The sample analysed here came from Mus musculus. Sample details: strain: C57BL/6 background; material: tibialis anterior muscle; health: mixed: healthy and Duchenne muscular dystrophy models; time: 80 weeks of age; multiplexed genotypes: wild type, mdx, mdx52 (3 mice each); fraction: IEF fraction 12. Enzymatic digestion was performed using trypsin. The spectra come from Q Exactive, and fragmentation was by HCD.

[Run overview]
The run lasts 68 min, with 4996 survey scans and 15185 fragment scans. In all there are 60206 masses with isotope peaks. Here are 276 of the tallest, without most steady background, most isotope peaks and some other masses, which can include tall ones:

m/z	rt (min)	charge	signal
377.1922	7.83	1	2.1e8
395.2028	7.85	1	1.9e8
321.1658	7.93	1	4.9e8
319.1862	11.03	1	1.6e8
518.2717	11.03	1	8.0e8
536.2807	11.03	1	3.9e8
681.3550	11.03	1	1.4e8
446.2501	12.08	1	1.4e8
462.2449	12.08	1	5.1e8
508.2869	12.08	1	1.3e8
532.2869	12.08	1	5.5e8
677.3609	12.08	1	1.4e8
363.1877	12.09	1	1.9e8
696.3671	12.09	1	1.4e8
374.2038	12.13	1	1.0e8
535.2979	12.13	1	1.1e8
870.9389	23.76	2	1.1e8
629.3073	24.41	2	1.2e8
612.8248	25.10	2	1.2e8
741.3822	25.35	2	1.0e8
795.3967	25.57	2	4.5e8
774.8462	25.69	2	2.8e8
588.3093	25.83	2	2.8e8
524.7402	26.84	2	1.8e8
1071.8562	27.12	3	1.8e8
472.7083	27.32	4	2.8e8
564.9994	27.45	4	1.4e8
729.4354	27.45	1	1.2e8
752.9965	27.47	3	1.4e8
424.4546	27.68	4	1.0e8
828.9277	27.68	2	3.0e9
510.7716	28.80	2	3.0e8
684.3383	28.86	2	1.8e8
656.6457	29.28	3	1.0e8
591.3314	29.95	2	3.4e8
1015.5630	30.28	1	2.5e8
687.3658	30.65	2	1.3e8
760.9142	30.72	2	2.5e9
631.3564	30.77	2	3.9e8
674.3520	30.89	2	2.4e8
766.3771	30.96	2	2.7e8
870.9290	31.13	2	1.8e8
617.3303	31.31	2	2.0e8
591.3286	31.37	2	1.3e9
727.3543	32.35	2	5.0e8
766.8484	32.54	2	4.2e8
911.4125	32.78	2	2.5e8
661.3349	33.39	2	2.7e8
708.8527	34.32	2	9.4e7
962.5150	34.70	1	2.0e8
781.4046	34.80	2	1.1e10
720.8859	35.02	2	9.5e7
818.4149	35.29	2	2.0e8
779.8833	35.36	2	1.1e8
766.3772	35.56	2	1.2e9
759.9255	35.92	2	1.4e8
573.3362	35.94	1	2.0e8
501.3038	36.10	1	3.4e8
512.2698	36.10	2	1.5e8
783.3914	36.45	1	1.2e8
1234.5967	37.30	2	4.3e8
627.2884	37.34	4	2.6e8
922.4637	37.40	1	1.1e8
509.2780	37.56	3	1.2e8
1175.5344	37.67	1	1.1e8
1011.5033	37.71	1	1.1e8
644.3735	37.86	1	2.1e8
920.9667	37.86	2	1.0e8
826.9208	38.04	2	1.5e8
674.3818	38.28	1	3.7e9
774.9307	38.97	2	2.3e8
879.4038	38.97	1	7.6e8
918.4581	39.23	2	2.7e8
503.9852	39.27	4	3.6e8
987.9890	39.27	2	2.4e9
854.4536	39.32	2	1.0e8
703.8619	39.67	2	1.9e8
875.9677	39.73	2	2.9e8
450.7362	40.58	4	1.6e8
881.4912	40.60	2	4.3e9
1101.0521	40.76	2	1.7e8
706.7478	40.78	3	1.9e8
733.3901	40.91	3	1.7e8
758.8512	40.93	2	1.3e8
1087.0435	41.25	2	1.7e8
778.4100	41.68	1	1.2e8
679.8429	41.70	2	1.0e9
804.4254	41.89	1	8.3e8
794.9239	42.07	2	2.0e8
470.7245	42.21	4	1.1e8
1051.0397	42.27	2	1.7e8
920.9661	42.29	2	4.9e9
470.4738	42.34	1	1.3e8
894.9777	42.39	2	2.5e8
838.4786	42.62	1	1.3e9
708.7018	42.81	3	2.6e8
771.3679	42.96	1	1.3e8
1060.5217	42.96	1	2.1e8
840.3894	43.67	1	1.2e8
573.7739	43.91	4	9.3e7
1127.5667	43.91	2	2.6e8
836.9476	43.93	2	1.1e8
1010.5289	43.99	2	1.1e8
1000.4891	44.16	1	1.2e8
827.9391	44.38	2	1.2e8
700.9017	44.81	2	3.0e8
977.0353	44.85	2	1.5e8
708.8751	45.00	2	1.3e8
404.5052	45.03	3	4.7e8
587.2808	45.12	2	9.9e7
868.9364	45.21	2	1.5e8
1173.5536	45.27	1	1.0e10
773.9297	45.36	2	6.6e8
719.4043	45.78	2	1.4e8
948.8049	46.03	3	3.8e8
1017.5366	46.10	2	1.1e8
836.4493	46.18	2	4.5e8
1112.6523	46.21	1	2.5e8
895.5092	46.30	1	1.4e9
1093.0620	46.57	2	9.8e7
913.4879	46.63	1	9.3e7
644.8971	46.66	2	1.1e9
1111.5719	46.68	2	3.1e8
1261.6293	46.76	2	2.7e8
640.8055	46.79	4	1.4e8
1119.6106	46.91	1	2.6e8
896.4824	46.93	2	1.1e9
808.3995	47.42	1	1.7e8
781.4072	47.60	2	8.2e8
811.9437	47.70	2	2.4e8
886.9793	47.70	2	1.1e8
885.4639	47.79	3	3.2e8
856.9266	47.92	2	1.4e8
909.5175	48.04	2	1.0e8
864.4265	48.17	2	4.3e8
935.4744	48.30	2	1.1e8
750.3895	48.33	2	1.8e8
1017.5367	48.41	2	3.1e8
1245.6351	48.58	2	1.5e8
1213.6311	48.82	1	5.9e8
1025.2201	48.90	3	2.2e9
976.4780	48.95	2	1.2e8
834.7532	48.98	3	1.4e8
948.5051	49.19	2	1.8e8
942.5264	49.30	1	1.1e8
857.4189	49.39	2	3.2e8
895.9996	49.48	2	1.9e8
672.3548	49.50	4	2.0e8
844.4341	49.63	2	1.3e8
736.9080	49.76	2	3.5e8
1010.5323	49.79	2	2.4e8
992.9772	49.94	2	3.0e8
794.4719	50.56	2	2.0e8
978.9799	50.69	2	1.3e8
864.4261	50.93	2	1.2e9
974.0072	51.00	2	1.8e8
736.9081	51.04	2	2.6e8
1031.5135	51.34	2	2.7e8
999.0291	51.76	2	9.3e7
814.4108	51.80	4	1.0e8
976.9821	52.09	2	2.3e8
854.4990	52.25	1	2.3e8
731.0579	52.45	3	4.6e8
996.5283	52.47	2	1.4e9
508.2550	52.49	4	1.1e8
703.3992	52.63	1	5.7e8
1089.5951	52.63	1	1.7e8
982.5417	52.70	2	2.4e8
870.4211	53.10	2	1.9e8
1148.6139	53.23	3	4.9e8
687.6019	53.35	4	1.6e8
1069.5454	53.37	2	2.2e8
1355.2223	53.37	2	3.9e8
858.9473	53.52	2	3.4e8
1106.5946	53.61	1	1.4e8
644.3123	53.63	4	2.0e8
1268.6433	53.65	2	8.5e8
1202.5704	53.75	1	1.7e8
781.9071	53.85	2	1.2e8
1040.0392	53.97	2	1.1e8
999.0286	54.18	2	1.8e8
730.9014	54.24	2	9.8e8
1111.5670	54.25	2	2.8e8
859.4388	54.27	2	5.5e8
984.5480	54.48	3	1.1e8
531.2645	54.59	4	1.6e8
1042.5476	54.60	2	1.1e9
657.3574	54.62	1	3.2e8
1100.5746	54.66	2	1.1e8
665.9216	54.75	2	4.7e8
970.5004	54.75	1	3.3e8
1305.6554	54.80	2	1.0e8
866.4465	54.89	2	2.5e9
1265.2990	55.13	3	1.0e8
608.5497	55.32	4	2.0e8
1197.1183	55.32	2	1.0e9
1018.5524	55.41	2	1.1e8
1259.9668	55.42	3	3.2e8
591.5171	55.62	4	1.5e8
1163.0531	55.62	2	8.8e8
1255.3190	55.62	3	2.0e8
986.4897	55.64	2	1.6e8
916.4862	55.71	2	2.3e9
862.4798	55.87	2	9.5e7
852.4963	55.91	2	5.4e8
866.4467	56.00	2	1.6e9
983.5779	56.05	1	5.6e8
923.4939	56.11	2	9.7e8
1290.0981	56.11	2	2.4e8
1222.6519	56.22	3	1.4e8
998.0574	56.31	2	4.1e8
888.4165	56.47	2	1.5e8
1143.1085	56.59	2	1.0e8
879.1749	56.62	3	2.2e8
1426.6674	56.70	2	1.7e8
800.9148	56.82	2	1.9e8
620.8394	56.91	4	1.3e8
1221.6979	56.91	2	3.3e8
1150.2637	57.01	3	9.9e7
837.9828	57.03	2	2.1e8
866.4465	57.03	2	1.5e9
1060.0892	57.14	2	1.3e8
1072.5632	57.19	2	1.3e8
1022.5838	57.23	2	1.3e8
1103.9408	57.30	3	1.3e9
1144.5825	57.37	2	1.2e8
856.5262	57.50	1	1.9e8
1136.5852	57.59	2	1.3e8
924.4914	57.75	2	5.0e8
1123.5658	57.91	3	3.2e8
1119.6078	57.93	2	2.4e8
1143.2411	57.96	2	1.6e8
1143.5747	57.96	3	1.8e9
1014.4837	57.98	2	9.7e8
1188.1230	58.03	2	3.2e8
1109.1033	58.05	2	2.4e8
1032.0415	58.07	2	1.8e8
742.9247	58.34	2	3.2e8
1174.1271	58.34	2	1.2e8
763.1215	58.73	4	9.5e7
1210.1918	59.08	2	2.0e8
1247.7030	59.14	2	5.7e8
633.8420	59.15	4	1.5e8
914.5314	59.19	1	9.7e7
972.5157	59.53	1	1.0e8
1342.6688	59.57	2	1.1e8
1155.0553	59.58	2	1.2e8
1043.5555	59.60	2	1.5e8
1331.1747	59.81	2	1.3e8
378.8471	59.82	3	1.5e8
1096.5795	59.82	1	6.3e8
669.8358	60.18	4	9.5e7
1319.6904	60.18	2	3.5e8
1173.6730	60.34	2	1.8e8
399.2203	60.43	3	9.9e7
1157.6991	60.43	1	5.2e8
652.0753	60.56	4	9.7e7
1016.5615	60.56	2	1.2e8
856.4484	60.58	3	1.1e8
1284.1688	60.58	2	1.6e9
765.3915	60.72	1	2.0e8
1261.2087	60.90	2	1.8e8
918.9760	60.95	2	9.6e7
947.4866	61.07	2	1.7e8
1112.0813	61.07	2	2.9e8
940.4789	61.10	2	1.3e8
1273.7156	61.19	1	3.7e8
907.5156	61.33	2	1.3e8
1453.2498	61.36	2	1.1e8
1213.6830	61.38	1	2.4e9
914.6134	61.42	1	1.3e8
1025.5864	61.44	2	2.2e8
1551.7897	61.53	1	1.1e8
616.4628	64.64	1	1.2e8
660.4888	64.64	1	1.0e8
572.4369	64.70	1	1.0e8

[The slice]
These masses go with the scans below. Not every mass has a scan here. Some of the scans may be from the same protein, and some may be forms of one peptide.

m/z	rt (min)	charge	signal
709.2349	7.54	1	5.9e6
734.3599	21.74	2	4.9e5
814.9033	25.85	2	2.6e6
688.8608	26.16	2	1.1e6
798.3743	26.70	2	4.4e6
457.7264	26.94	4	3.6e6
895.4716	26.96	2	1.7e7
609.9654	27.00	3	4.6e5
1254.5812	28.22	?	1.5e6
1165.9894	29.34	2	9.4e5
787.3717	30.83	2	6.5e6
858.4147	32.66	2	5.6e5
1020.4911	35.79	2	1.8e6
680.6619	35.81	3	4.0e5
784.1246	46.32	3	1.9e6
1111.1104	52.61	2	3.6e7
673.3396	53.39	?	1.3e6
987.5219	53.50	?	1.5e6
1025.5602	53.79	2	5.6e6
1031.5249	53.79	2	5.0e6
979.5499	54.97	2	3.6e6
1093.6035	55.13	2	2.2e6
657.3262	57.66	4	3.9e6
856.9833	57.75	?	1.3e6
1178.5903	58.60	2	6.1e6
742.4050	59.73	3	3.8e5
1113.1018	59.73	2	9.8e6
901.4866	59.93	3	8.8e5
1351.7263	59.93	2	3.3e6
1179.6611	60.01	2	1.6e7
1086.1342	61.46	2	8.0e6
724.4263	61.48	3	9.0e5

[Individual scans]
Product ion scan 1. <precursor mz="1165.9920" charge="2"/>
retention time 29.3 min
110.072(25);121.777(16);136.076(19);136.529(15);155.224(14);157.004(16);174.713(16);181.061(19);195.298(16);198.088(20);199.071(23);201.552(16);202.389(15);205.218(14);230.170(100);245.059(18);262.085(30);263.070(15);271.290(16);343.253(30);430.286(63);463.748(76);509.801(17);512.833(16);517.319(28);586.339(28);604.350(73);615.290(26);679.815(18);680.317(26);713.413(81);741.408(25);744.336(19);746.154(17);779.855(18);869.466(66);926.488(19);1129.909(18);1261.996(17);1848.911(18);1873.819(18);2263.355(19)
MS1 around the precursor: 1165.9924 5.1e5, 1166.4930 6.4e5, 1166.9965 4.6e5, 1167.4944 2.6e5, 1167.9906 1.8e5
Peak assignments:
* 343.253 = b1 +[TMT6plex]-L
* 430.286 = b2 +S
* 517.319 = b3 +S
* 604.350 = b4 +S
* 741.408 = b5 +H
* 869.466 = b6 +Q
* 926.488 = b7 +G
* 615.290 = b10^2+ +MGD
* 679.815 = b11^2+ +E
* 744.336 = b12^2+ +E
* 779.855 = b13^2+ +A
* 586.339 = b4-H2O
* 713.413 = a5
* 110.072 = Imm-H
* 136.076 = Imm-Y
* 230.170 = intact tag
* 680.317 = b11^2+ isotope
First choice: [TMT6plex]-LSSSHQGMGDEEAYNM[Oxidation]DTN
Confidence: very strong, 99%

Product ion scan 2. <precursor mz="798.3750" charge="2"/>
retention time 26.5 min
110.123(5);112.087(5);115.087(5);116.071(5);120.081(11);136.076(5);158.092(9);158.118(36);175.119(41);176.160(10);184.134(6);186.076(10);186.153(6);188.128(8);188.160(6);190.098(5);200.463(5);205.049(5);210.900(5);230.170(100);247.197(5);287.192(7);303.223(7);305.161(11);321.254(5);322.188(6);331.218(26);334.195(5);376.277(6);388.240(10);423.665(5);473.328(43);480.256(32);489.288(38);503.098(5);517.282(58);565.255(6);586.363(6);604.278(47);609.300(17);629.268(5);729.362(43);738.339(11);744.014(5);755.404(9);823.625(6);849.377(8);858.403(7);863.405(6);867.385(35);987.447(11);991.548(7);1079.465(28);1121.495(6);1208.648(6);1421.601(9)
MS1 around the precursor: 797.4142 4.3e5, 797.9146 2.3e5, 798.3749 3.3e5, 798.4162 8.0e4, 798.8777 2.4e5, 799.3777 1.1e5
Peak assignments:
* 175.119 = y1 +R
* 322.188 = y2 +F
* 480.256 = y4 +GT
* 609.300 = y5 +E
* 738.339 = y6 +E
* 867.385 = y7 +E
* 1079.465 = y9 +PD
* 331.218 = b1 +[TMT6plex]-T
* 388.240 = b2 +G
* 517.282 = b3 +E
* 729.362 = b5 +PD
* 858.403 = b6 +E
* 987.447 = b7 +E
* 158.092 = y1-NH3
* 305.161 = y2-NH3
* 849.377 = y7-H2O
* 303.223 = a1
* 489.288 = a3
* 112.087 = Imm-R-NH3
* 120.081 = Imm-F
* 230.170 = intact tag
First choice: [TMT6plex]-TGEPDEEEGTFR
Confidence: very strong, 99%

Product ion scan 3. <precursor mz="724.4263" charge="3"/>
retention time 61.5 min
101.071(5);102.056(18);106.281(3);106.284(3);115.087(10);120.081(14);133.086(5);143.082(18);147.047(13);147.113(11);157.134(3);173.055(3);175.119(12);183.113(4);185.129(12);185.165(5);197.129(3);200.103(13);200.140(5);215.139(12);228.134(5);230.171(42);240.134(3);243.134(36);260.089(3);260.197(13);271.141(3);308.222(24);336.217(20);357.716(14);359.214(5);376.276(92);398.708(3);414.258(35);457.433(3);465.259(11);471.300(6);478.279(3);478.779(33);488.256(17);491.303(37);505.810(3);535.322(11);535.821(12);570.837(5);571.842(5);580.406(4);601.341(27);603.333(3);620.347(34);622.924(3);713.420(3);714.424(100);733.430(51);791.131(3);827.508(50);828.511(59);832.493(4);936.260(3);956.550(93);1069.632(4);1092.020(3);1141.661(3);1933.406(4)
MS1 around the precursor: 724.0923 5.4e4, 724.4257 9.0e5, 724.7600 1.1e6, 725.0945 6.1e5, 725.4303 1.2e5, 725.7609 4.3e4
Peak assignments:
* 376.276 = y1 +K[TMT6plex]
* 491.303 = y2 +D
* 620.347 = y3 +E
* 733.430 = y4 +L
* 832.493 = y5 +V
* 359.214 = b1 +[TMT6plex]-E
* 488.256 = b2 +E
* 601.341 = b3 +L
* 714.424 = b4 +I
* 827.508 = b5 +L
* 956.550 = b6 +E
* 1069.632 = b7 +L
* 115.087 = internal-AA-CO
* 143.082 = internal-AA
* 157.134 = internal-LA-CO
* 185.129 = internal-LA
* 200.103 = internal-AQ
* 200.140 = internal-QV-CO
* 215.139 = internal-EL-CO
* 228.134 = internal-QV
* 243.134 = internal-EL
* 271.141 = internal-AAQ
* 101.071 = Imm-Q
* 102.056 = Imm-E
* 230.171 = intact tag
First choice: [TMT6plex]-EELILELAAQVLEDK[TMT6plex]
Confidence: very strong, 99%

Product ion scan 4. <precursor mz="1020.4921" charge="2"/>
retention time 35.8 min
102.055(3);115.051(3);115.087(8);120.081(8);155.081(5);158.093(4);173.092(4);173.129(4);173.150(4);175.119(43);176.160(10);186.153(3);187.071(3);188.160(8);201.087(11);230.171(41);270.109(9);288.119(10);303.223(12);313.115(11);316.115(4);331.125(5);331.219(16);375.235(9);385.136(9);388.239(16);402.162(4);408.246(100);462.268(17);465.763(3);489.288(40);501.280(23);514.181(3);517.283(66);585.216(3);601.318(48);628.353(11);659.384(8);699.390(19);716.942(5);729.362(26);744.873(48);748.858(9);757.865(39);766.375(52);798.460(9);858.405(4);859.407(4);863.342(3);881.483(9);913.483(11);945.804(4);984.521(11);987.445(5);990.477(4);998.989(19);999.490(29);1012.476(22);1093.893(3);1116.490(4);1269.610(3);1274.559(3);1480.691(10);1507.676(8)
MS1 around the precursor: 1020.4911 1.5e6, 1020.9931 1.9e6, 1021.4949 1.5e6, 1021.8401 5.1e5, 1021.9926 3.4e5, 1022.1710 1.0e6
Peak assignments:
* 175.119 = y1 +R
* 375.235 = y3 +SI
* 462.268 = y4 +S
* 331.219 = b1 +[TMT6plex]-T
* 388.239 = b2 +G
* 517.283 = b3 +E
* 729.362 = b5 +PD
* 858.405 = b6 +E
* 987.445 = b7 +E
* 1116.490 = b8 +E
* 1274.559 = b10 +GT
* 158.093 = y1-NH3
* 303.223 = a1
* 489.288 = a3
* 270.109 = internal-EGT-H2O
* 288.119 = internal-EGT
* 316.115 = internal-EEG
* 102.055 = Imm-E
* 120.081 = Imm-F
* 230.171 = intact tag
* 859.407 = b6 isotope
First choice: [TMT6plex]-TGEPDEEEGTFRSSIR via the M+1 peak
Confidence: strong, 90%

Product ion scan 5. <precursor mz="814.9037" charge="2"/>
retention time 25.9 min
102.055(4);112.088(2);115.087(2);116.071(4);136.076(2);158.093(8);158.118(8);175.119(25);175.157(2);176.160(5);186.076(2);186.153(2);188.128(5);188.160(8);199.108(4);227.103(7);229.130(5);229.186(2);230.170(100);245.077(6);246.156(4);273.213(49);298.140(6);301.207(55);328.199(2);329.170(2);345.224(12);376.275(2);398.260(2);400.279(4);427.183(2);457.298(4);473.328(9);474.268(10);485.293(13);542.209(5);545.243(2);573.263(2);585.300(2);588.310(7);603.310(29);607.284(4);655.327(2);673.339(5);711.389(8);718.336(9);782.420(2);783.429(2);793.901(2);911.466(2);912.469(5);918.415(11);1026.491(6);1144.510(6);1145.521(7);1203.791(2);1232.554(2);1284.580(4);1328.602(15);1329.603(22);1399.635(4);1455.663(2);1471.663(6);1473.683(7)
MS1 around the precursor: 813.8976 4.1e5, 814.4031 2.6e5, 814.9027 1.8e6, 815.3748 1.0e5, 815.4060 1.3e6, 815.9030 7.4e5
Peak assignments:
* 175.119 = y1 +R
* 246.156 = y2 +A
* 345.224 = y3 +V
* 474.268 = y4 +E
* 603.310 = y5 +E
* 718.336 = y6 +D
* 918.415 = y8 +AE
* 1144.510 = y10 +PE
* 1328.602 = y12 +PS
* 301.207 = b1 +[TMT6plex]-A
* 398.260 = b2 +P
* 485.293 = b3 +S
* 711.389 = b5 +PE
* 782.420 = b6 +A
* 911.466 = b7 +E
* 1026.491 = b8 +D
* 1284.580 = b10 +EE
* 158.093 = y1-NH3
* 229.130 = y2-NH3
* 328.199 = y3-NH3
* 585.300 = y5-H2O
* 273.213 = a1
* 457.298 = a3
* 199.108 = internal-PE-CO
* 227.103 = internal-PE
* 245.077 = internal-ED
* 298.140 = internal-PEA
* 427.183 = internal-PEAE
* 542.209 = internal-PEAED
* 102.055 = Imm-E
* 112.088 = Imm-R-NH3
* 230.170 = intact tag
* 783.429 = b6 isotope
* 1145.521 = y10 isotope
* 1329.603 = y12 isotope
First choice: [TMT6plex]-APSPEAEDEEVAR
Confidence: very strong, 99%

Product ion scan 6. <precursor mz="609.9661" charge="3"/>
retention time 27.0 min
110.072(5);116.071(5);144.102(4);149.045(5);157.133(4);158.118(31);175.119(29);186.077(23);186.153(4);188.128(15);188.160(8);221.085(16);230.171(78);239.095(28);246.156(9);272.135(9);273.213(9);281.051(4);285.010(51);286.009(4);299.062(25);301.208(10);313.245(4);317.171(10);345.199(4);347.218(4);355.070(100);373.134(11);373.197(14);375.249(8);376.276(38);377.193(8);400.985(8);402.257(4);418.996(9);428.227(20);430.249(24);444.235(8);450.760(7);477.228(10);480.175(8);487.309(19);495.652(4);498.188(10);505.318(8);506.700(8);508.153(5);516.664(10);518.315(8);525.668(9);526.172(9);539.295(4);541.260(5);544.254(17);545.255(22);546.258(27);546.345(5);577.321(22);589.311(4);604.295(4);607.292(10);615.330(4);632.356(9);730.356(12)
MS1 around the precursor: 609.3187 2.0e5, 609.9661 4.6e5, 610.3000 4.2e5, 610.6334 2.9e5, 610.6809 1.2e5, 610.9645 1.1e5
Peak assignments:
* 376.276 = y1 +K[TMT6plex]
* 272.135 = y2^2+ +E[Cation:Ca]
* 428.227 = y5^2+ +AIQ
* 301.208 = b1 +[TMT6plex]-A
* 430.249 = b2 +E
* 615.330 = b4 +AN
* 730.356 = b5 +D
* 477.228 = y6-NH3^2+
* 541.260 = y7-NH3^2+
* 273.213 = a1
* 402.257 = a2
* 604.295 = precursor-NH3^3+
* 230.171 = intact tag
First choice: [TMT6plex]-AEANDQDAIQEK[TMT6plex] plus a calcium ion in place of two protons (+37.947 Da), site not determined
Confidence: strong, 90%

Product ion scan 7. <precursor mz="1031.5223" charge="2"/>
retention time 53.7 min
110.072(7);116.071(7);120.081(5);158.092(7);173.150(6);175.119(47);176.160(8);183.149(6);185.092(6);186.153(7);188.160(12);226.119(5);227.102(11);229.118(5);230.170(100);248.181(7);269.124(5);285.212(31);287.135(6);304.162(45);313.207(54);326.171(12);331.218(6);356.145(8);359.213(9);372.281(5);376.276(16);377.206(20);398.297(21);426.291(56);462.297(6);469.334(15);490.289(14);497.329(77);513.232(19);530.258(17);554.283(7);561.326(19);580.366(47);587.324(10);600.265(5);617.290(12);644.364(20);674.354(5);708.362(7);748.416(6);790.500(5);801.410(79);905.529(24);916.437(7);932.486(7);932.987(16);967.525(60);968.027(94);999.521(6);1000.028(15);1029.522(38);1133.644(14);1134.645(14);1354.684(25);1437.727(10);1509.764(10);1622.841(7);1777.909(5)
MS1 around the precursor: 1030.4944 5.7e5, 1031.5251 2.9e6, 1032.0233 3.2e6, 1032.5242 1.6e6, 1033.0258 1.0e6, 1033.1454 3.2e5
Peak assignments:
* 175.119 = y1 +R
* 304.162 = y2 +E
* 530.258 = y4 +PE
* 617.290 = y5 +S
* 801.410 = y7 +AL
* 916.437 = y8 +D
* 1029.522 = y9 +L
* 1354.684 = y12 +PLD
* 377.206 = b1 +[TMT6plex]-M[Oxidation]
* 490.289 = b2 +L
* 561.326 = b3 +A
* 708.362 = b4 +M[Oxidation]
* 158.092 = y1-NH3
* 287.135 = y2-NH3
* 513.232 = y4-NH3
* 600.265 = y5-NH3
* 1437.727 = y13-CH4SO
* 426.291 = b2-CH4SO
* 497.329 = b3-CH4SO
* 644.364 = b4-CH4SO
* 462.297 = a2
* 999.521 = precursor-CH4SO^2+
* 326.171 = internal-PLD
* 356.145 = internal-PEE
* 554.283 = internal-PLDLD
* 230.170 = intact tag
First choice: [TMT6plex]-M[Oxidation]LAM[Oxidation]PLDLDALSPEER
Confidence: very strong, 99%

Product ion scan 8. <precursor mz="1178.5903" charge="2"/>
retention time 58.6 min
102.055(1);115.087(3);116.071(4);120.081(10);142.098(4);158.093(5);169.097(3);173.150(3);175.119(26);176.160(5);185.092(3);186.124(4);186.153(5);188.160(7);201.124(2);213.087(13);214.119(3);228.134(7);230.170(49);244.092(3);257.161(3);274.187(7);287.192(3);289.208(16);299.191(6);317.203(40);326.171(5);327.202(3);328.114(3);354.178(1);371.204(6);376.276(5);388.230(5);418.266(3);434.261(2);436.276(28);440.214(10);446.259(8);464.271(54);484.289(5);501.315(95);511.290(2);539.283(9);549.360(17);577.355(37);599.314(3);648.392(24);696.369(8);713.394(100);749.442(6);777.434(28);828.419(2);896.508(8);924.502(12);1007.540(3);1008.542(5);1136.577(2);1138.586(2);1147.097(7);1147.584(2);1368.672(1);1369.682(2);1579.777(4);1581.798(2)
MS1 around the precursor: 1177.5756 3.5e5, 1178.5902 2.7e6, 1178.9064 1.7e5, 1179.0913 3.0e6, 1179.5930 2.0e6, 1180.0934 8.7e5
Peak assignments:
* 175.119 = y1 +R
* 274.187 = y2 +V
* 388.230 = y3 +N
* 501.315 = y4 +L
* 713.394 = y6 +PD
* 828.419 = y7 +D
* 317.203 = b1 +[TMT6plex]-S
* 464.271 = b2 +F
* 577.355 = b3 +I
* 648.392 = b4 +A
* 777.434 = b5 +E
* 924.502 = b6 +F
* 158.093 = y1-NH3
* 257.161 = y2-NH3
* 371.204 = y3-NH3
* 484.289 = y4-NH3
* 599.314 = y5-NH3
* 696.369 = y6-NH3
* 1138.586 = y10-H2O
* 1368.672 = y12-CH4SO
* 446.259 = b2-H2O
* 1007.540 = b7-CH4SO
* 1136.577 = b8-CH4SO
* 1579.777 = b12-CH4SO
* 289.208 = a1
* 436.276 = a2
* 549.360 = a3
* 749.442 = a5
* 896.508 = a6
* 185.092 = internal-DP-CO
* 186.124 = internal-NV-CO
* 201.124 = internal-SL
* 213.087 = internal-DP
* 214.119 = internal-NV
* 228.134 = internal-LN
* 244.092 = internal-QD
* 326.171 = internal-PDL
* 327.202 = internal-LNV
* 328.114 = internal-DPD
* 440.214 = internal-PDLN
* 539.283 = internal-PDLNV
* 102.055 = Imm-E
* 120.081 = Imm-F
* 230.170 = intact tag
* 1369.682 = y12-CH4SO isotope
First choice: [TMT6plex]-SFIAEFM[Oxidation]ESLQDPDLNVR
Confidence: very strong, 99%

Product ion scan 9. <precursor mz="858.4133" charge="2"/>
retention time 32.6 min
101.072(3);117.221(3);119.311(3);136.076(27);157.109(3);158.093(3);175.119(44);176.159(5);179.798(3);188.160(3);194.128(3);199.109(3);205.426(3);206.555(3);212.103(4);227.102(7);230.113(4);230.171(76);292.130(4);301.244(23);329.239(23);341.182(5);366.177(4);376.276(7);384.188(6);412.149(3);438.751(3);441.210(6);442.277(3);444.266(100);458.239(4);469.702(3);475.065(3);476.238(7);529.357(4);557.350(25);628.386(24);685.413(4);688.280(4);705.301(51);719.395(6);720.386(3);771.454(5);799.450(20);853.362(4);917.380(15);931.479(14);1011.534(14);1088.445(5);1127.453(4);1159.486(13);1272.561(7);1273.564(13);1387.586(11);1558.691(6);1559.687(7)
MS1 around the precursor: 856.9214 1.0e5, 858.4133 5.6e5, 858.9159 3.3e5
Peak assignments:
* 175.119 = y1 +R
* 458.239 = y4 +GPE
* 705.301 = y6 +C[Carbamidomethyl]S
* 917.380 = y8 +PD
* 1088.445 = y10 +GN
* 1159.486 = y11 +A
* 1272.561 = y12 +L
* 1387.586 = y13 +D
* 329.239 = b1 +[TMT6plex]-V
* 444.266 = b2 +D
* 557.350 = b3 +L
* 628.386 = b4 +A
* 685.413 = b5 +G
* 799.450 = b6 +N
* 1011.534 = b8 +PD
* 157.109 = y1-H2O
* 158.093 = y1-NH3
* 384.188 = y3-NH3
* 441.210 = y4-NH3
* 688.280 = y6-NH3
* 301.244 = a1
* 529.357 = a3
* 771.454 = a6
* 199.109 = internal-PE-CO
* 212.103 = internal-NP
* 227.102 = internal-PE
* 230.171 = intact tag
First choice: [TMT6plex]-VDLAGNPDC[Carbamidomethyl]SGPER
Confidence: very strong, 99%

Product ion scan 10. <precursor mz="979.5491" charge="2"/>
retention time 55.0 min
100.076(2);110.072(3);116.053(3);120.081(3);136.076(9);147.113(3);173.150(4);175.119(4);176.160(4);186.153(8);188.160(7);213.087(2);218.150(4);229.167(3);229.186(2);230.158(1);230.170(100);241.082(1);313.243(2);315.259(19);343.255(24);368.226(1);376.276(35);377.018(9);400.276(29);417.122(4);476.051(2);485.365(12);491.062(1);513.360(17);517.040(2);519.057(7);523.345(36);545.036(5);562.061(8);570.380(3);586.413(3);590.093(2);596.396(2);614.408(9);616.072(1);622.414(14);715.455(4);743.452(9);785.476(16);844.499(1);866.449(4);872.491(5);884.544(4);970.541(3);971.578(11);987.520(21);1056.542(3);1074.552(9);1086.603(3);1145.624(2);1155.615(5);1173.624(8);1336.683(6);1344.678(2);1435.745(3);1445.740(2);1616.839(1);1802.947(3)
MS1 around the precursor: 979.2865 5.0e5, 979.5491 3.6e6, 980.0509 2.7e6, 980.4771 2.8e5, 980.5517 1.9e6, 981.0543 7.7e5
Peak assignments:
* 376.276 = y1 +K[TMT6plex]
* 523.345 = y2 +F
* 622.414 = y3 +V
* 785.476 = y4 +Y
* 884.544 = y5 +V
* 971.578 = y6 +S
* 1086.603 = y7 +D
* 1344.678 = y9 +EE
* 1445.740 = y10 +T
* 343.255 = b1 +[TMT6plex]-L
* 400.276 = b2 +G
* 513.360 = b3 +L
* 614.408 = b4 +T
* 743.452 = b5 +E
* 872.491 = b6 +E
* 987.520 = b7 +D
* 1074.552 = b8 +S
* 1173.624 = b9 +V
* 1336.683 = b10 +Y
* 1435.745 = b11 +V
* 596.396 = b4-H2O
* 1056.542 = b8-H2O
* 1155.615 = b9-H2O
* 315.259 = a1
* 485.365 = a3
* 586.413 = a4
* 715.455 = a5
* 844.499 = a6
* 1145.624 = a9
* 970.541 = precursor-H2O^2+
* 120.081 = Imm-F
* 136.076 = Imm-Y
* 230.170 = intact tag
First choice: [TMT6plex]-LGLTEEDSVYVFK[TMT6plex]
Confidence: very strong, 99%

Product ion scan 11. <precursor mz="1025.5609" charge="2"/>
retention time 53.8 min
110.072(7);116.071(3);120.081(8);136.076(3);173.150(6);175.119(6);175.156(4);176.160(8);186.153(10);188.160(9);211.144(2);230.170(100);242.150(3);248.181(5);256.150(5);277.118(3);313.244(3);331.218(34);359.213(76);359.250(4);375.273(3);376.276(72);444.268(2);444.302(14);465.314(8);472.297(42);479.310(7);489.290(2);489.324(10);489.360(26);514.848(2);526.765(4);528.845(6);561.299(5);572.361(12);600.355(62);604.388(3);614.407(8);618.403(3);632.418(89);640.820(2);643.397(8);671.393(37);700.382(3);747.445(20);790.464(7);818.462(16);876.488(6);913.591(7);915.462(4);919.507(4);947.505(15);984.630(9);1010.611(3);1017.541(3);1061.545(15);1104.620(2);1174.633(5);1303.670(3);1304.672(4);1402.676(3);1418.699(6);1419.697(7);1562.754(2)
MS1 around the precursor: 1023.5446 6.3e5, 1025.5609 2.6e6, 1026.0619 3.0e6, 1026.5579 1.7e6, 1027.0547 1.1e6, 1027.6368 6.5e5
Peak assignments:
* 376.276 = y1 +K[TMT6plex]
* 489.360 = y2 +I
* 632.418 = y3 +E[Methyl]
* 747.445 = y4 +D
* 876.488 = y5 +E
* 359.213 = b1 +[TMT6plex]-E
* 472.297 = b2 +L
* 600.355 = b3 +Q
* 671.393 = b4 +A
* 818.462 = b5 +F
* 947.505 = b6 +E
* 1061.545 = b7 +N
* 1174.633 = b8 +I
* 1303.670 = b9 +E
* 1418.699 = b10 +D
* 359.250 = y1-NH3
* 614.407 = y3-H2O
* 331.218 = a1
* 444.302 = a2
* 572.361 = a3
* 643.397 = a4
* 790.464 = a5
* 919.507 = a6
* 242.150 = internal-LQ
* 277.118 = internal-FE
* 120.081 = Imm-F
* 230.170 = intact tag
* 1304.672 = b9 isotope
* 1419.697 = b10 isotope
First choice: [TMT6plex]-ELQAFENIEDE[Methyl]IK[TMT6plex]
Confidence: strong, 90%

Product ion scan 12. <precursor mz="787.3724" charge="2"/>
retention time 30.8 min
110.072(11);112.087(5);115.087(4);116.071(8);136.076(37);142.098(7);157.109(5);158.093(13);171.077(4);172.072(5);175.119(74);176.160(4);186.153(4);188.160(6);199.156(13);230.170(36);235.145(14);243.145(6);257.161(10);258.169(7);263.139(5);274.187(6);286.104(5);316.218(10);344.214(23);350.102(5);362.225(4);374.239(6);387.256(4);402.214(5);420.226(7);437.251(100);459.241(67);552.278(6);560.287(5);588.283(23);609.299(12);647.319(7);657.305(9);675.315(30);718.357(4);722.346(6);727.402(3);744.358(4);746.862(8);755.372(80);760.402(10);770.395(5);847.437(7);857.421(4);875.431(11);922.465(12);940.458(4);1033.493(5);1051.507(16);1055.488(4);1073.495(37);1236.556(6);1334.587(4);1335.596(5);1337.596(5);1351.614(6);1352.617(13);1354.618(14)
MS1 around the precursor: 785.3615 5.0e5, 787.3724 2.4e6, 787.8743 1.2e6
Peak assignments:
* 175.119 = y1 +R
* 274.187 = y2 +V
* 437.251 = y3 +Y
* 552.278 = y4 +D
* 344.214 = b1 +[TMT6plex]-N
* 459.241 = b2 +D
* 588.283 = b3 +E
* 675.315 = b4 +S
* 875.431 = b6 +LS
* 157.109 = y1-H2O
* 158.093 = y1-NH3
* 257.161 = y2-NH3
* 420.226 = y3-NH3
* 722.346 = y6-CH4SO
* 922.465 = y8-CH4SO
* 1051.507 = y9-CH4SO
* 657.305 = b4-H2O
* 770.395 = b5-H2O
* 857.421 = b6-H2O
* 1073.495 = b8-CH4SO
* 1236.556 = b9-CH4SO
* 316.218 = a1
* 560.287 = a3
* 647.319 = a4
* 847.437 = a6
* 755.372 = precursor-CH4SO^2+
* 235.145 = internal-YV-CO
* 263.139 = internal-YV
* 350.102 = internal-SM[Oxidation]D
* 112.087 = Imm-R-NH3
* 136.076 = Imm-Y
* 230.170 = intact tag
First choice: [TMT6plex]-NDESLSM[Oxidation]DYVR
Confidence: very strong, 99%

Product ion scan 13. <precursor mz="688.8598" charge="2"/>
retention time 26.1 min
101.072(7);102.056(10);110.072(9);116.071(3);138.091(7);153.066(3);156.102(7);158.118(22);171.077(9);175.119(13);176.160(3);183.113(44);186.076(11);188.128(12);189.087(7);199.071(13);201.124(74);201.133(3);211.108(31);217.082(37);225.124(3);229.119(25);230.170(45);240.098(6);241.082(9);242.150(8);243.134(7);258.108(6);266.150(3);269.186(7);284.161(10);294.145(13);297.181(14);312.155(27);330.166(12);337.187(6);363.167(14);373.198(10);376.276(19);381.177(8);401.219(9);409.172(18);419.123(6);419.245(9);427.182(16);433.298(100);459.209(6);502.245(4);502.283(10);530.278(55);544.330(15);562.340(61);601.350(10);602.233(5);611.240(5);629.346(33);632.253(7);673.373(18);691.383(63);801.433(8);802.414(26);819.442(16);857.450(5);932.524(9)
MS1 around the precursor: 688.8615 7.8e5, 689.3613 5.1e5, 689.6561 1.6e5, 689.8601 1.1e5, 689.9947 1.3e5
Peak assignments:
* 376.276 = y1 +K[TMT6plex]
* 433.298 = y2 +G
* 562.340 = y3 +E
* 691.383 = y4 +E
* 819.442 = y5 +Q
* 932.524 = y6 +L
* 229.119 = b2 +EV
* 330.166 = b3 +T
* 544.330 = y3-H2O
* 673.373 = y4-H2O
* 801.433 = y5-H2O
* 802.414 = y5-NH3
* 401.219 = y5-H2O^2+
* 211.108 = b2-H2O
* 312.155 = b3-H2O
* 427.182 = b4-H2O
* 102.056 = a1
* 201.124 = a2
* 189.087 = internal-TD-CO
* 199.071 = internal-TD-H2O
* 217.082 = internal-TD
* 240.098 = internal-QE-H2O
* 242.150 = internal-LQ
* 258.108 = internal-QE
* 101.072 = Imm-Q
* 230.170 = intact tag
First choice: EVTDLQEEGK[TMT6plex]
Confidence: very strong, 99%

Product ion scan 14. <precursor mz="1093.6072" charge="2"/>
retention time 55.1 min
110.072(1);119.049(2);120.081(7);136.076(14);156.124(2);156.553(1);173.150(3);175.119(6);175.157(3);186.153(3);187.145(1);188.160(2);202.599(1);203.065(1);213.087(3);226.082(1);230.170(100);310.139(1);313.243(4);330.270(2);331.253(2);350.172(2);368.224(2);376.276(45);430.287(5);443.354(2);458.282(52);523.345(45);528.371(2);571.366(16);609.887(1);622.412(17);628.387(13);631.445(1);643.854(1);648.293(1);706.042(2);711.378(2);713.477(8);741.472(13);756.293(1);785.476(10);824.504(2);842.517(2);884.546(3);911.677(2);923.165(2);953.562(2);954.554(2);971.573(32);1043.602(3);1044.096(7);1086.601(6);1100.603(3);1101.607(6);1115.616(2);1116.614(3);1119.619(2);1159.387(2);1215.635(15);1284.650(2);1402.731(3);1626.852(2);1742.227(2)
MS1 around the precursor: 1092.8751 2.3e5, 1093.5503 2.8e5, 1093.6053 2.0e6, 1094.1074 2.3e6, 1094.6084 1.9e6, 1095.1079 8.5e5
Relative to scan 10, this peptide measures about 228.12 Da heavier. Shared peaks include that scan's y1, y2, y3, y4, y5 and y7. Moved by the same mass: that scan's b1 to 571.366 (b2 here), b2 to 628.387 (b3 here), b3 to 741.472 (b4 here), b4 to 842.517 (b5 here), b6 to 1100.603 (b7 here).
Peak assignments:
* 376.276 = y1 +K[TMT6plex]
* 523.345 = y2 +F
* 622.412 = y3 +V
* 785.476 = y4 +Y
* 884.546 = y5 +V
* 1086.601 = y7 +DS
* 458.282 = b1 +[TMT6plex]-K[Succinyl]
* 571.366 = b2 +L
* 628.387 = b3 +G
* 741.472 = b4 +L
* 842.517 = b5 +T
* 1100.603 = b7 +EE
* 1215.635 = b8 +D
* 954.554 = y6-NH3
* 824.504 = b5-H2O
* 1284.650 = b9-H2O
* 430.287 = a1
* 713.477 = a4
* 203.065 = internal-DS
* 350.172 = internal-SVY
* 120.081 = Imm-F
* 136.076 = Imm-Y
* 230.170 = intact tag
First choice: [TMT6plex]-K[Succinyl]LGLTEEDSVYVFK[TMT6plex]
Confidence: strong, 90%

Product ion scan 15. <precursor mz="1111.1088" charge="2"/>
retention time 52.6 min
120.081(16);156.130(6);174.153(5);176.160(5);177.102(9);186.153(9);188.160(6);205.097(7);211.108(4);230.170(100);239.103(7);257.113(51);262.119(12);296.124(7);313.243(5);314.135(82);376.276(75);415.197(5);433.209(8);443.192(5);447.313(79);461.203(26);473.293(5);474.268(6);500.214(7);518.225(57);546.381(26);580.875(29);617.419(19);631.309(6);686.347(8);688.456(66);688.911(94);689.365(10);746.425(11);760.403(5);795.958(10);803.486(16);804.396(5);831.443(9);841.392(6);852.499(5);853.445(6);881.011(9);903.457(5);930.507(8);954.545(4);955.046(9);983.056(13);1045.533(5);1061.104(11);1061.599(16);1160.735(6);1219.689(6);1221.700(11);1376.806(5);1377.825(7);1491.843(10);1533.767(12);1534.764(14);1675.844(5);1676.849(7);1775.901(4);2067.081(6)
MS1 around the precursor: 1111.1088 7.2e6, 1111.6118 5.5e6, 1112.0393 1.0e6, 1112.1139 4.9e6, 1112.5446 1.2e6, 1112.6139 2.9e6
Peak assignments:
* 376.276 = y1 +K[TMT6plex]
* 447.313 = y2 +A
* 546.381 = y3 +V
* 617.419 = y4 +A
* 688.456 = y5 +A
* 803.486 = y6 +D
* 1533.767 = b12
* 1675.844 = b14 +AA
* 262.119 = internal-GFG
* 120.081 = Imm-F
* 230.170 = intact tag
* 1534.764 = b12 isotope
* 1676.849 = b14 isotope
First choice: [TMT6plex]-GVGFGLVDSEK[Succinyl]DAAVAK[TMT6plex]
Confidence: very weak, 35%

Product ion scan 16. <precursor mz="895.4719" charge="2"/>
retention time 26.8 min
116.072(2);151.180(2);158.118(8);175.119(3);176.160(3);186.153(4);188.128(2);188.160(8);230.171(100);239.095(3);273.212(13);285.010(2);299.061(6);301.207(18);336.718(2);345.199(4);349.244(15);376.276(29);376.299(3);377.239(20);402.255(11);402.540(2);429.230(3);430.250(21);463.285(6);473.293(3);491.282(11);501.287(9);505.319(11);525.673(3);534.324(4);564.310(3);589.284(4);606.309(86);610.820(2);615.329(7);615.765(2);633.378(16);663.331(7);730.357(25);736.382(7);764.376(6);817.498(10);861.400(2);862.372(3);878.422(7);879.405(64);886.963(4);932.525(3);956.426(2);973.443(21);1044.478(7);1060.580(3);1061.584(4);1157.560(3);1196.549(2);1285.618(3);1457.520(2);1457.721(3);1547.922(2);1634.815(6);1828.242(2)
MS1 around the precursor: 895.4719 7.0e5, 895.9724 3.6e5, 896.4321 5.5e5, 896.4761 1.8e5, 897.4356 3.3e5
Relative to scan 6, this peptide measures about 37.95 Da lighter. The peaks in common include that scan's b1, b2, b4, b5 and y1.
Peak assignments:
* 376.276 = y1 +K[TMT6plex]
* 505.319 = y2 +E
* 633.378 = y3 +Q
* 817.498 = y5 +AI
* 932.525 = y6 +D
* 1060.580 = y7 +Q
* 301.207 = b1 +[TMT6plex]-A
* 430.250 = b2 +E
* 501.287 = b3 +A
* 615.329 = b4 +N
* 730.357 = b5 +D
* 973.443 = b7 +QD
* 1044.478 = b8 +A
* 1157.560 = b9 +I
* 1285.618 = b10 +Q
* 273.212 = a1
* 402.255 = a2
* 473.293 = a3
* 886.963 = precursor-NH3^2+
* 230.171 = intact tag
* 1061.584 = y7 isotope
First choice: [TMT6plex]-AEANDQDAIQEK[TMT6plex]
Confidence: very strong, 99%

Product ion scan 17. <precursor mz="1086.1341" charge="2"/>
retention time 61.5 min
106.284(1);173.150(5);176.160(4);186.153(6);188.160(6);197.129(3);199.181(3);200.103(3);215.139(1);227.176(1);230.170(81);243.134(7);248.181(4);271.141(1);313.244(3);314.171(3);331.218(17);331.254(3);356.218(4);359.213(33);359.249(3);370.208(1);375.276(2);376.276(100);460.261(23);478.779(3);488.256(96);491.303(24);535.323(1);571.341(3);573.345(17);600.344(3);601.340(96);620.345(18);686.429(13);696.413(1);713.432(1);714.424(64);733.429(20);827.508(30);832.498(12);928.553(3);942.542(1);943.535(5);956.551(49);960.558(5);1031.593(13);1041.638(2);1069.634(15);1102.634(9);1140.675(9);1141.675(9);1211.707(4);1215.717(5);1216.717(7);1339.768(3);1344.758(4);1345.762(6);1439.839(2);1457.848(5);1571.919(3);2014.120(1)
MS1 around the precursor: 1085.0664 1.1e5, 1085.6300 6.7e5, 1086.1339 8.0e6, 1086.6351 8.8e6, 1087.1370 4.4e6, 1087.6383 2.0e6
The same neutral mass as scan 3, in a different charge state and at about the same time. Recurring here: scan 3's b5, b6, b7, y1, y2, y3, y4 and y5.
Peak assignments:
* 376.276 = y1 +K[TMT6plex]
* 491.303 = y2 +D
* 620.345 = y3 +E
* 733.429 = y4 +L
* 832.498 = y5 +V
* 960.558 = y6 +Q
* 1031.593 = y7 +A
* 1102.634 = y8 +A
* 1215.717 = y9 +L
* 1344.758 = y10 +E
* 1457.848 = y11 +L
* 359.213 = b1 +[TMT6plex]-E
* 488.256 = b2 +E
* 601.340 = b3 +L
* 714.424 = b4 +I
* 827.508 = b5 +L
* 956.551 = b6 +E
* 1069.634 = b7 +L
* 1140.675 = b8 +A
* 1211.707 = b9 +A
* 1339.768 = b10 +Q
* 359.249 = y1-NH3
* 942.542 = y6-H2O
* 943.535 = y6-NH3
* 1439.839 = y11-H2O
* 696.413 = b4-H2O
* 331.218 = a1
* 460.261 = a2
* 573.345 = a3
* 686.429 = a4
* 928.553 = a6
* 1041.638 = a7
* 199.181 = internal-LI-CO
* 200.103 = internal-AQ
* 215.139 = internal-EL-CO
* 227.176 = internal-LI
* 243.134 = internal-EL
* 271.141 = internal-AAQ
* 314.171 = internal-ELA
* 356.218 = internal-ELI
* 370.208 = internal-AAQV
* 230.170 = intact tag
* 1141.675 = b8 isotope
* 1216.717 = y9 isotope
* 1345.762 = y10 isotope
First choice: [TMT6plex]-EELILELAAQVLEDK[TMT6plex]
Confidence: very strong, 99%

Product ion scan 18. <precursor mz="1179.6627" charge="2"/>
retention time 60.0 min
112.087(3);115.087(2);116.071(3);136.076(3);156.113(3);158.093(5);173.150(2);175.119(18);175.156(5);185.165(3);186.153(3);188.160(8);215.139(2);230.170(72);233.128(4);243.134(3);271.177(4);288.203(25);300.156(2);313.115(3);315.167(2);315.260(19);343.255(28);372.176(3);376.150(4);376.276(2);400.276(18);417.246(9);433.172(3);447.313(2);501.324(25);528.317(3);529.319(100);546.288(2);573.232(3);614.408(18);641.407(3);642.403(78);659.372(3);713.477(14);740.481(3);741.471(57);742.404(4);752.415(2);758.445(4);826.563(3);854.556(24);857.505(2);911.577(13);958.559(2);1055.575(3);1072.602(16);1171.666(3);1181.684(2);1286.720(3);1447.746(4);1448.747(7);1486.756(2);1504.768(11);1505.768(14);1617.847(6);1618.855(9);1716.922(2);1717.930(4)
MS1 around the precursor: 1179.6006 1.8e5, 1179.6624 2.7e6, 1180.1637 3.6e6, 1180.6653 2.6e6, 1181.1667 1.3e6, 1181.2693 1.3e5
Peak assignments:
* 175.119 = y1 +R
* 288.203 = y2 +L
* 417.246 = y3 +E
* 546.288 = y4 +E
* 659.372 = y5 +L
* 758.445 = y6 +V
* 857.505 = y7 +V
* 958.559 = y8 +T
* 1072.602 = y9 +N
* 1447.746 = y12 +PYD
* 1504.768 = y13 +G
* 1617.847 = y14 +L
* 1716.922 = y15 +V
* 343.255 = b1 +[TMT6plex]-L
* 400.276 = b2 +G
* 529.319 = b3 +E
* 642.403 = b4 +L
* 741.471 = b5 +V
* 854.556 = b6 +L
* 911.577 = b7 +G
* 1286.720 = b10 +PYD
* 158.093 = y1-NH3
* 271.177 = y2-NH3
* 1055.575 = y9-NH3
* 1486.756 = y13-H2O
* 315.260 = a1
* 501.324 = a3
* 614.408 = a4
* 713.477 = a5
* 826.563 = a6
* 215.139 = internal-EL-CO
* 243.134 = internal-EL
* 300.156 = internal-GEL
* 315.167 = internal-NTV
* 372.176 = internal-LEE
* 376.150 = internal-PYD
* 433.172 = internal-GPYD
* 112.087 = Imm-R-NH3
* 136.076 = Imm-Y
* 230.170 = intact tag
* 1505.768 = y13 isotope
* 1618.855 = y14 isotope
* 1717.930 = y15 isotope
First choice: [TMT6plex]-LGELVLGPYDNTVVLEELR
Confidence: very strong, 99%

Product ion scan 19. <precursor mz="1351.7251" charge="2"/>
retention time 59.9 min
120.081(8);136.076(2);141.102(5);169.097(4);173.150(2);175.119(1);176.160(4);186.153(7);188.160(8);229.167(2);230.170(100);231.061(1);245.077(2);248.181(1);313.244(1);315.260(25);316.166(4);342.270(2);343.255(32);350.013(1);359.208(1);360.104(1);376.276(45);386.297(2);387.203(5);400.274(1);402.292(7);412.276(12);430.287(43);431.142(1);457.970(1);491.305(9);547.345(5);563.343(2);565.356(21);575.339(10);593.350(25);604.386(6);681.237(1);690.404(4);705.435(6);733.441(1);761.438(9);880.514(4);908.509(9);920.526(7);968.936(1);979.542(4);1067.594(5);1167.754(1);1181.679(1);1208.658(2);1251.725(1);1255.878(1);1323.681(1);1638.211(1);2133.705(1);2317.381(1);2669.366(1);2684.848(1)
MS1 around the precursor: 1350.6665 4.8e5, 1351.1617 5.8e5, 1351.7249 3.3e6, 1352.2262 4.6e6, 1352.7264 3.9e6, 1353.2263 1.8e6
Peak assignments:
* 376.276 = y1 +K[TMT6plex]
* 491.305 = y2 +D
* 604.386 = y3 +L
* 705.435 = y4 +T
* 920.526 = y6 +SQ
* 1067.594 = y7 +F
* 1251.725 = y9 +AL
* 343.255 = b1 +[TMT6plex]-I
* 430.287 = b2 +S
* 593.350 = b3 +Y
* 690.404 = b4 +P
* 761.438 = b5 +A
* 908.509 = b6 +F
* 979.542 = b7 +A
* 412.276 = b2-H2O
* 575.339 = b3-H2O
* 315.260 = a1
* 402.292 = a2
* 565.356 = a3
* 733.441 = a5
* 880.514 = a6
* 141.102 = internal-PA-CO
* 169.097 = internal-PA
* 231.061 = internal-DD
* 245.077 = internal-DE
* 316.166 = internal-PAF
* 360.104 = internal-DDE
* 387.203 = internal-PAFA
* 431.142 = internal-DDEA
* 120.081 = Imm-F
* 136.076 = Imm-Y
* 230.170 = intact tag
First choice: [TMT6plex]-ISYPAFALDDEALFSQTLDK[TMT6plex]
Confidence: very strong, 99%

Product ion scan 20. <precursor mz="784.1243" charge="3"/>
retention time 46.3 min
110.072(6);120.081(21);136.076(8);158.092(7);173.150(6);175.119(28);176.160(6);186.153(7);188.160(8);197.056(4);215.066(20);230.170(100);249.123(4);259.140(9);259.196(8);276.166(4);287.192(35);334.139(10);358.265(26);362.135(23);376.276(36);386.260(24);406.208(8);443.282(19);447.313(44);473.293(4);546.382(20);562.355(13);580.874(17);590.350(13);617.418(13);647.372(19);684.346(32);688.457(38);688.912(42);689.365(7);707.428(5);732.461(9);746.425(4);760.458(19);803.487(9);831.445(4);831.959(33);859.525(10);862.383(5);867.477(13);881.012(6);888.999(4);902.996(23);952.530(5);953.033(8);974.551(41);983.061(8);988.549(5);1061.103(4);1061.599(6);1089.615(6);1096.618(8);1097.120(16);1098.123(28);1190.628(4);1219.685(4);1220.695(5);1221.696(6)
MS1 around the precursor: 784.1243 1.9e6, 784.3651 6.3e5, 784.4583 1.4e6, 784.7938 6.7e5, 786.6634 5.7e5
Peak assignments:
* 376.276 = y1 +K[TMT6plex]
* 447.313 = y2 +A
* 546.382 = y3 +V
* 617.418 = y4 +A
* 688.457 = y5 +A
* 803.487 = y6 +D
* 580.874 = y7^2+ +K[TMT6plex]
* 688.912 = y9^2+ +SE
* 746.425 = y10^2+ +D
* 881.012 = y13^2+ +GLV
* 983.061 = y15^2+ +GF
* 287.192 = b1 +[TMT6plex]-G
* 386.260 = b2 +V
* 443.282 = b3 +G
* 590.350 = b4 +F
* 647.372 = b5 +G
* 760.458 = b6 +L
* 859.525 = b7 +V
* 974.551 = b8 +D
* 1190.628 = b10 +SE
* 831.959 = b12^2+ +K[TMT6plex]D
* 867.477 = b13^2+ +A
* 902.996 = b14^2+ +A
* 952.530 = b15^2+ +V
* 259.196 = a1
* 358.265 = a2
* 562.355 = a4
* 732.461 = a6
* 473.293 = internal-K[TMT6plex]D
* 689.365 = internal-DSEK[TMT6plex]
* 120.081 = Imm-F
* 230.170 = intact tag
* 953.033 = b15^2+ isotope
First choice: [TMT6plex]-GVGFGLVDSEK[TMT6plex]DAAVAK[TMT6plex]
Confidence: very strong, 99%

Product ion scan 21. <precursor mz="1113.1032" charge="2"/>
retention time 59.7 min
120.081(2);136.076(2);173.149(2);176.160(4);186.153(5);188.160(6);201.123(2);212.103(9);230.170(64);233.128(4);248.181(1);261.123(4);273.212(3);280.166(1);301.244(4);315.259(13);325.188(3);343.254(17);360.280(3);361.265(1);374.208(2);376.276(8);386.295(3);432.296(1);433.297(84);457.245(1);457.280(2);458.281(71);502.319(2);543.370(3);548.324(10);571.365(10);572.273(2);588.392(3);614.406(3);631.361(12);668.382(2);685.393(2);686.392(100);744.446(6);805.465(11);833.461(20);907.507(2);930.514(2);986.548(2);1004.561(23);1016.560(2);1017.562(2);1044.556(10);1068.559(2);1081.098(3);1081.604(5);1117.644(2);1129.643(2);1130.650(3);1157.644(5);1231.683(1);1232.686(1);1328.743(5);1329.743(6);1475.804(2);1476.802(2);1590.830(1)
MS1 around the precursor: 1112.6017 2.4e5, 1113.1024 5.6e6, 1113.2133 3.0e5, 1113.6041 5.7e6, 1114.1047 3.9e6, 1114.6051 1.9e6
Peak assignments:
* 376.276 = y1 +K[TMT6plex]
* 433.297 = y2 +G
* 548.324 = y3 +D
* 1068.559 = y7
* 343.254 = b1 +[TMT6plex]-L
* 458.281 = b2 +D
* 571.365 = b3 +L
* 686.392 = b4 +D
* 833.461 = b5 +F
* 930.514 = b6 +P
* 1044.556 = b7 +N
* 1157.644 = b8 +L
* 631.361 = y4-CH4SO
* 744.446 = y5-CH4SO
* 907.507 = y6-CH4SO
* 1004.561 = y7-CH4SO
* 1117.644 = y8-CH4SO
* 1231.683 = y9-CH4SO
* 1328.743 = y10-CH4SO
* 1475.804 = y11-CH4SO
* 1590.830 = y12-CH4SO
* 668.382 = b4-H2O
* 315.259 = a1
* 543.370 = a3
* 805.465 = a5
* 1016.560 = a7
* 1129.643 = a8
* 1081.098 = precursor-CH4SO^2+
* 212.103 = internal-PN
* 233.128 = internal-PY-CO
* 261.123 = internal-PY
* 325.188 = internal-PNL
* 374.208 = internal-LPY
* 120.081 = Imm-F
* 136.076 = Imm-Y
* 230.170 = intact tag
* 1017.562 = a7 isotope
* 1081.604 = precursor-CH4SO^2+ isotope
* 1232.686 = y9-CH4SO isotope
* 1329.743 = y10-CH4SO isotope
* 1476.802 = y11-CH4SO isotope
First choice: [TMT6plex]-LDLDFPNLPYLM[Oxidation]DGK[TMT6plex]
Confidence: very strong, 99%

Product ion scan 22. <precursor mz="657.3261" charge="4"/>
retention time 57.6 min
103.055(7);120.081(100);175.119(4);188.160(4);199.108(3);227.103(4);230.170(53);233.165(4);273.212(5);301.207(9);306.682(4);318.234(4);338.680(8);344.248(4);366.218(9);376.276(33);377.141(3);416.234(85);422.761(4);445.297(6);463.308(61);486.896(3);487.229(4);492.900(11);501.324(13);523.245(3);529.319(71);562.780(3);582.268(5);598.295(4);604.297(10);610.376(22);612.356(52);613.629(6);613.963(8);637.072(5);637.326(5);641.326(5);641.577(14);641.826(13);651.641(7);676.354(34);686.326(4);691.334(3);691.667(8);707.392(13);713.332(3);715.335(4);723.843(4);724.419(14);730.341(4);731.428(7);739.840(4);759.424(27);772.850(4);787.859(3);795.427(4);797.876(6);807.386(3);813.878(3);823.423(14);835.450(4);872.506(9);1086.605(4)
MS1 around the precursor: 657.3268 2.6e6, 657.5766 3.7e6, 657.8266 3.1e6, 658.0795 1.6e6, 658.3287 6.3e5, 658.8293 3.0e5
Peak assignments:
* 376.276 = y1 +K[TMT6plex]
* 463.308 = y2 +S
* 610.376 = y3 +F
* 724.419 = y4 +N
* 523.245 = y7^2+ +GPE[Cation:Ca]
* 301.207 = b1 +[TMT6plex]-A
* 416.234 = b2 +D
* 529.319 = b3 +I
* 676.354 = b4 +M[Oxidation]
* 823.423 = b5 +F
* 445.297 = y2-H2O
* 707.392 = y4-NH3
* 686.326 = y11-H2O^2+
* 612.356 = b4-CH4SO
* 759.424 = b5-CH4SO
* 872.506 = b6-CH4SO
* 1086.605 = b8-CH4SO
* 273.212 = a1
* 501.324 = a3
* 795.427 = a5
* 641.326 = precursor-CH4SO^4+
* 120.081 = Imm-F
* 230.170 = intact tag
* 641.577 = precursor-CH4SO^4+ isotope
* 641.826 = precursor-CH4SO^4+ 2nd isotope
First choice: [TMT6plex]-ADIM[Oxidation]FLVDSSGSIGPENFSK[TMT6plex] and a calcium ion in place of two protons (+37.947 Da), position not fixed by the fragments
Confidence: strong, 90%

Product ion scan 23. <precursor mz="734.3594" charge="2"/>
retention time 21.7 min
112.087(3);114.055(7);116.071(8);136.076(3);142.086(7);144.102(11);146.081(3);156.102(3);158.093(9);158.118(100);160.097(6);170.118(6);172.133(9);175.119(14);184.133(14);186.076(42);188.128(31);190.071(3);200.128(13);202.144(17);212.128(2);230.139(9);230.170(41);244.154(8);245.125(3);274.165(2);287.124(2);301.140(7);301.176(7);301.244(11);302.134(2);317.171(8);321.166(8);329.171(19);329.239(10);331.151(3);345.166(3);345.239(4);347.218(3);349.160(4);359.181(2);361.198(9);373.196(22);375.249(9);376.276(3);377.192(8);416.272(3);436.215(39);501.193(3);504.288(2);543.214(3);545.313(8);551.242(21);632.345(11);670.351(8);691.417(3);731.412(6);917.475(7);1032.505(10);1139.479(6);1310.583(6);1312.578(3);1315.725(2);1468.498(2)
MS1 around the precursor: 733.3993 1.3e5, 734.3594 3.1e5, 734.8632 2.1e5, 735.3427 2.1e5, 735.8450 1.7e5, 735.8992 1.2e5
Peak assignments:
* 175.119 = y1 +R
* 436.215 = y4 +SSS
* 551.242 = y5 +D
* 1139.479 = y11
* 329.239 = b1 +[TMT6plex]-V
* 416.272 = b2 +S
* 545.313 = b3 +E
* 632.345 = b4 +S
* 731.412 = b5 +V
* 917.475 = b7 +AD
* 1032.505 = b8 +D
* 158.093 = y1-NH3
* 245.125 = y2-NH3
* 301.244 = a1
* 112.087 = Imm-R-NH3
* 230.170 = intact tag
First choice: [TMT6plex]-VSESVADDSSSR
Confidence: very strong, 99%

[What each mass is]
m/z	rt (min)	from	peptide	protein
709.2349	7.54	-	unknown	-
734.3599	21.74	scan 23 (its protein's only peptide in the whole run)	[TMT6plex]-VSESVADDSSSR	Kdm3b (rests on one peptide)
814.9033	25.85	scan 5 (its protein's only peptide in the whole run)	[TMT6plex]-APSPEAEDEEVAR	Rdh13 (rests on one peptide)
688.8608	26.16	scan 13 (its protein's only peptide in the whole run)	EVTDLQEEGK[TMT6plex]	Parvb (rests on one peptide)
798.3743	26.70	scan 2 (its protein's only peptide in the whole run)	[TMT6plex]-TGEPDEEEGTFR	Fxyd1 (rests on one peptide)
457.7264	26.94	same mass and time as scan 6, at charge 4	[TMT6plex]-AEANDQDAIQEK[TMT6plex] with a calcium ion in place of two protons (+37.947 Da); the site is not settled	Myot
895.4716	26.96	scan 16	[TMT6plex]-AEANDQDAIQEK[TMT6plex]	Myot
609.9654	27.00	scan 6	[TMT6plex]-AEANDQDAIQEK[TMT6plex] with a calcium ion in place of two protons (+37.947 Da) (unlocalised)	Myot
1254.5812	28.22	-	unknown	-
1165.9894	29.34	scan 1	[TMT6plex]-LSSSHQGMGDEEAYNM[Oxidation]DTN	Usp4
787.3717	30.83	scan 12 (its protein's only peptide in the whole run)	[TMT6plex]-NDESLSM[Oxidation]DYVR	Vps13a (rests on one peptide)
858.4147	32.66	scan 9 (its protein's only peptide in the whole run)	[TMT6plex]-VDLAGNPDC[Carbamidomethyl]SGPER	Akap9 (rests on one peptide)
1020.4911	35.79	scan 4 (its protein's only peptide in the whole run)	[TMT6plex]-TGEPDEEEGTFRSSIR via the M+1 peak	Fxyd1 (rests on one peptide)
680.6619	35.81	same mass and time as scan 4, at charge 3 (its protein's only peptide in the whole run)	[TMT6plex]-TGEPDEEEGTFRSSIR via the M+1 peak	Fxyd1 (rests on one peptide)
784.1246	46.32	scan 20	[TMT6plex]-GVGFGLVDSEK[TMT6plex]DAAVAK[TMT6plex]	Casq1
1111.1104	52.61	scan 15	[TMT6plex]-GVGFGLVDSEK[Succinyl]DAAVAK[TMT6plex] (only a guess)	Casq1, if the peptide is right
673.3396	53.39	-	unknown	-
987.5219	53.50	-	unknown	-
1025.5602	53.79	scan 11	[TMT6plex]-ELQAFENIEDE[Methyl]IK[TMT6plex]	Casq1
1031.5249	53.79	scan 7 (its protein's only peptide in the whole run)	[TMT6plex]-M[Oxidation]LAM[Oxidation]PLDLDALSPEER	Mrpl55 (rests on one peptide)
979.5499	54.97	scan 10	[TMT6plex]-LGLTEEDSVYVFK[TMT6plex]	Casq1
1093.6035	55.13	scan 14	[TMT6plex]-K[Succinyl]LGLTEEDSVYVFK[TMT6plex]	Casq1
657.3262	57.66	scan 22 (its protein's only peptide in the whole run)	[TMT6plex]-ADIM[Oxidation]FLVDSSGSIGPENFSK[TMT6plex] plus a calcium ion in place of two protons (+37.947 Da), site not determined	Col6a6 (rests on one peptide)
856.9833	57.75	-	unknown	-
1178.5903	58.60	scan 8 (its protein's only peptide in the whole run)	[TMT6plex]-SFIAEFM[Oxidation]ESLQDPDLNVR	Cand2 (rests on one peptide)
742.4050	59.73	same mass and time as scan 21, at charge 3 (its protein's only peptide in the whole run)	[TMT6plex]-LDLDFPNLPYLM[Oxidation]DGK[TMT6plex]	Gstm5 (rests on one peptide)
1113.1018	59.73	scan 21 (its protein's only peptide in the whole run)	[TMT6plex]-LDLDFPNLPYLM[Oxidation]DGK[TMT6plex]	Gstm5 (rests on one peptide)
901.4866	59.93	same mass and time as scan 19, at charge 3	[TMT6plex]-ISYPAFALDDEALFSQTLDK[TMT6plex]	Phkb
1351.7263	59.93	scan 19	[TMT6plex]-ISYPAFALDDEALFSQTLDK[TMT6plex]	Phkb
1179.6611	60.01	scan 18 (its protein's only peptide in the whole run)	[TMT6plex]-LGELVLGPYDNTVVLEELR	Col12a1 (rests on one peptide)
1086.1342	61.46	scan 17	[TMT6plex]-EELILELAAQVLEDK[TMT6plex]	Casq1
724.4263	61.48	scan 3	[TMT6plex]-EELILELAAQVLEDK[TMT6plex]	Casq1

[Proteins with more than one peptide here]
- Scans 2 and 4: 2 peptides of Phospholemman (Fxyd1, Q9Z239). These scans cover residues 70-85 of its 92 residues.
- Scans 3, 10, 11, 14, 17 and 20: 5 peptides of Calsequestrin-1 (Casq1, O09165). These scans cover residues 88-133 and 169-181 of its 405 residues. Scan 15 may belong here too.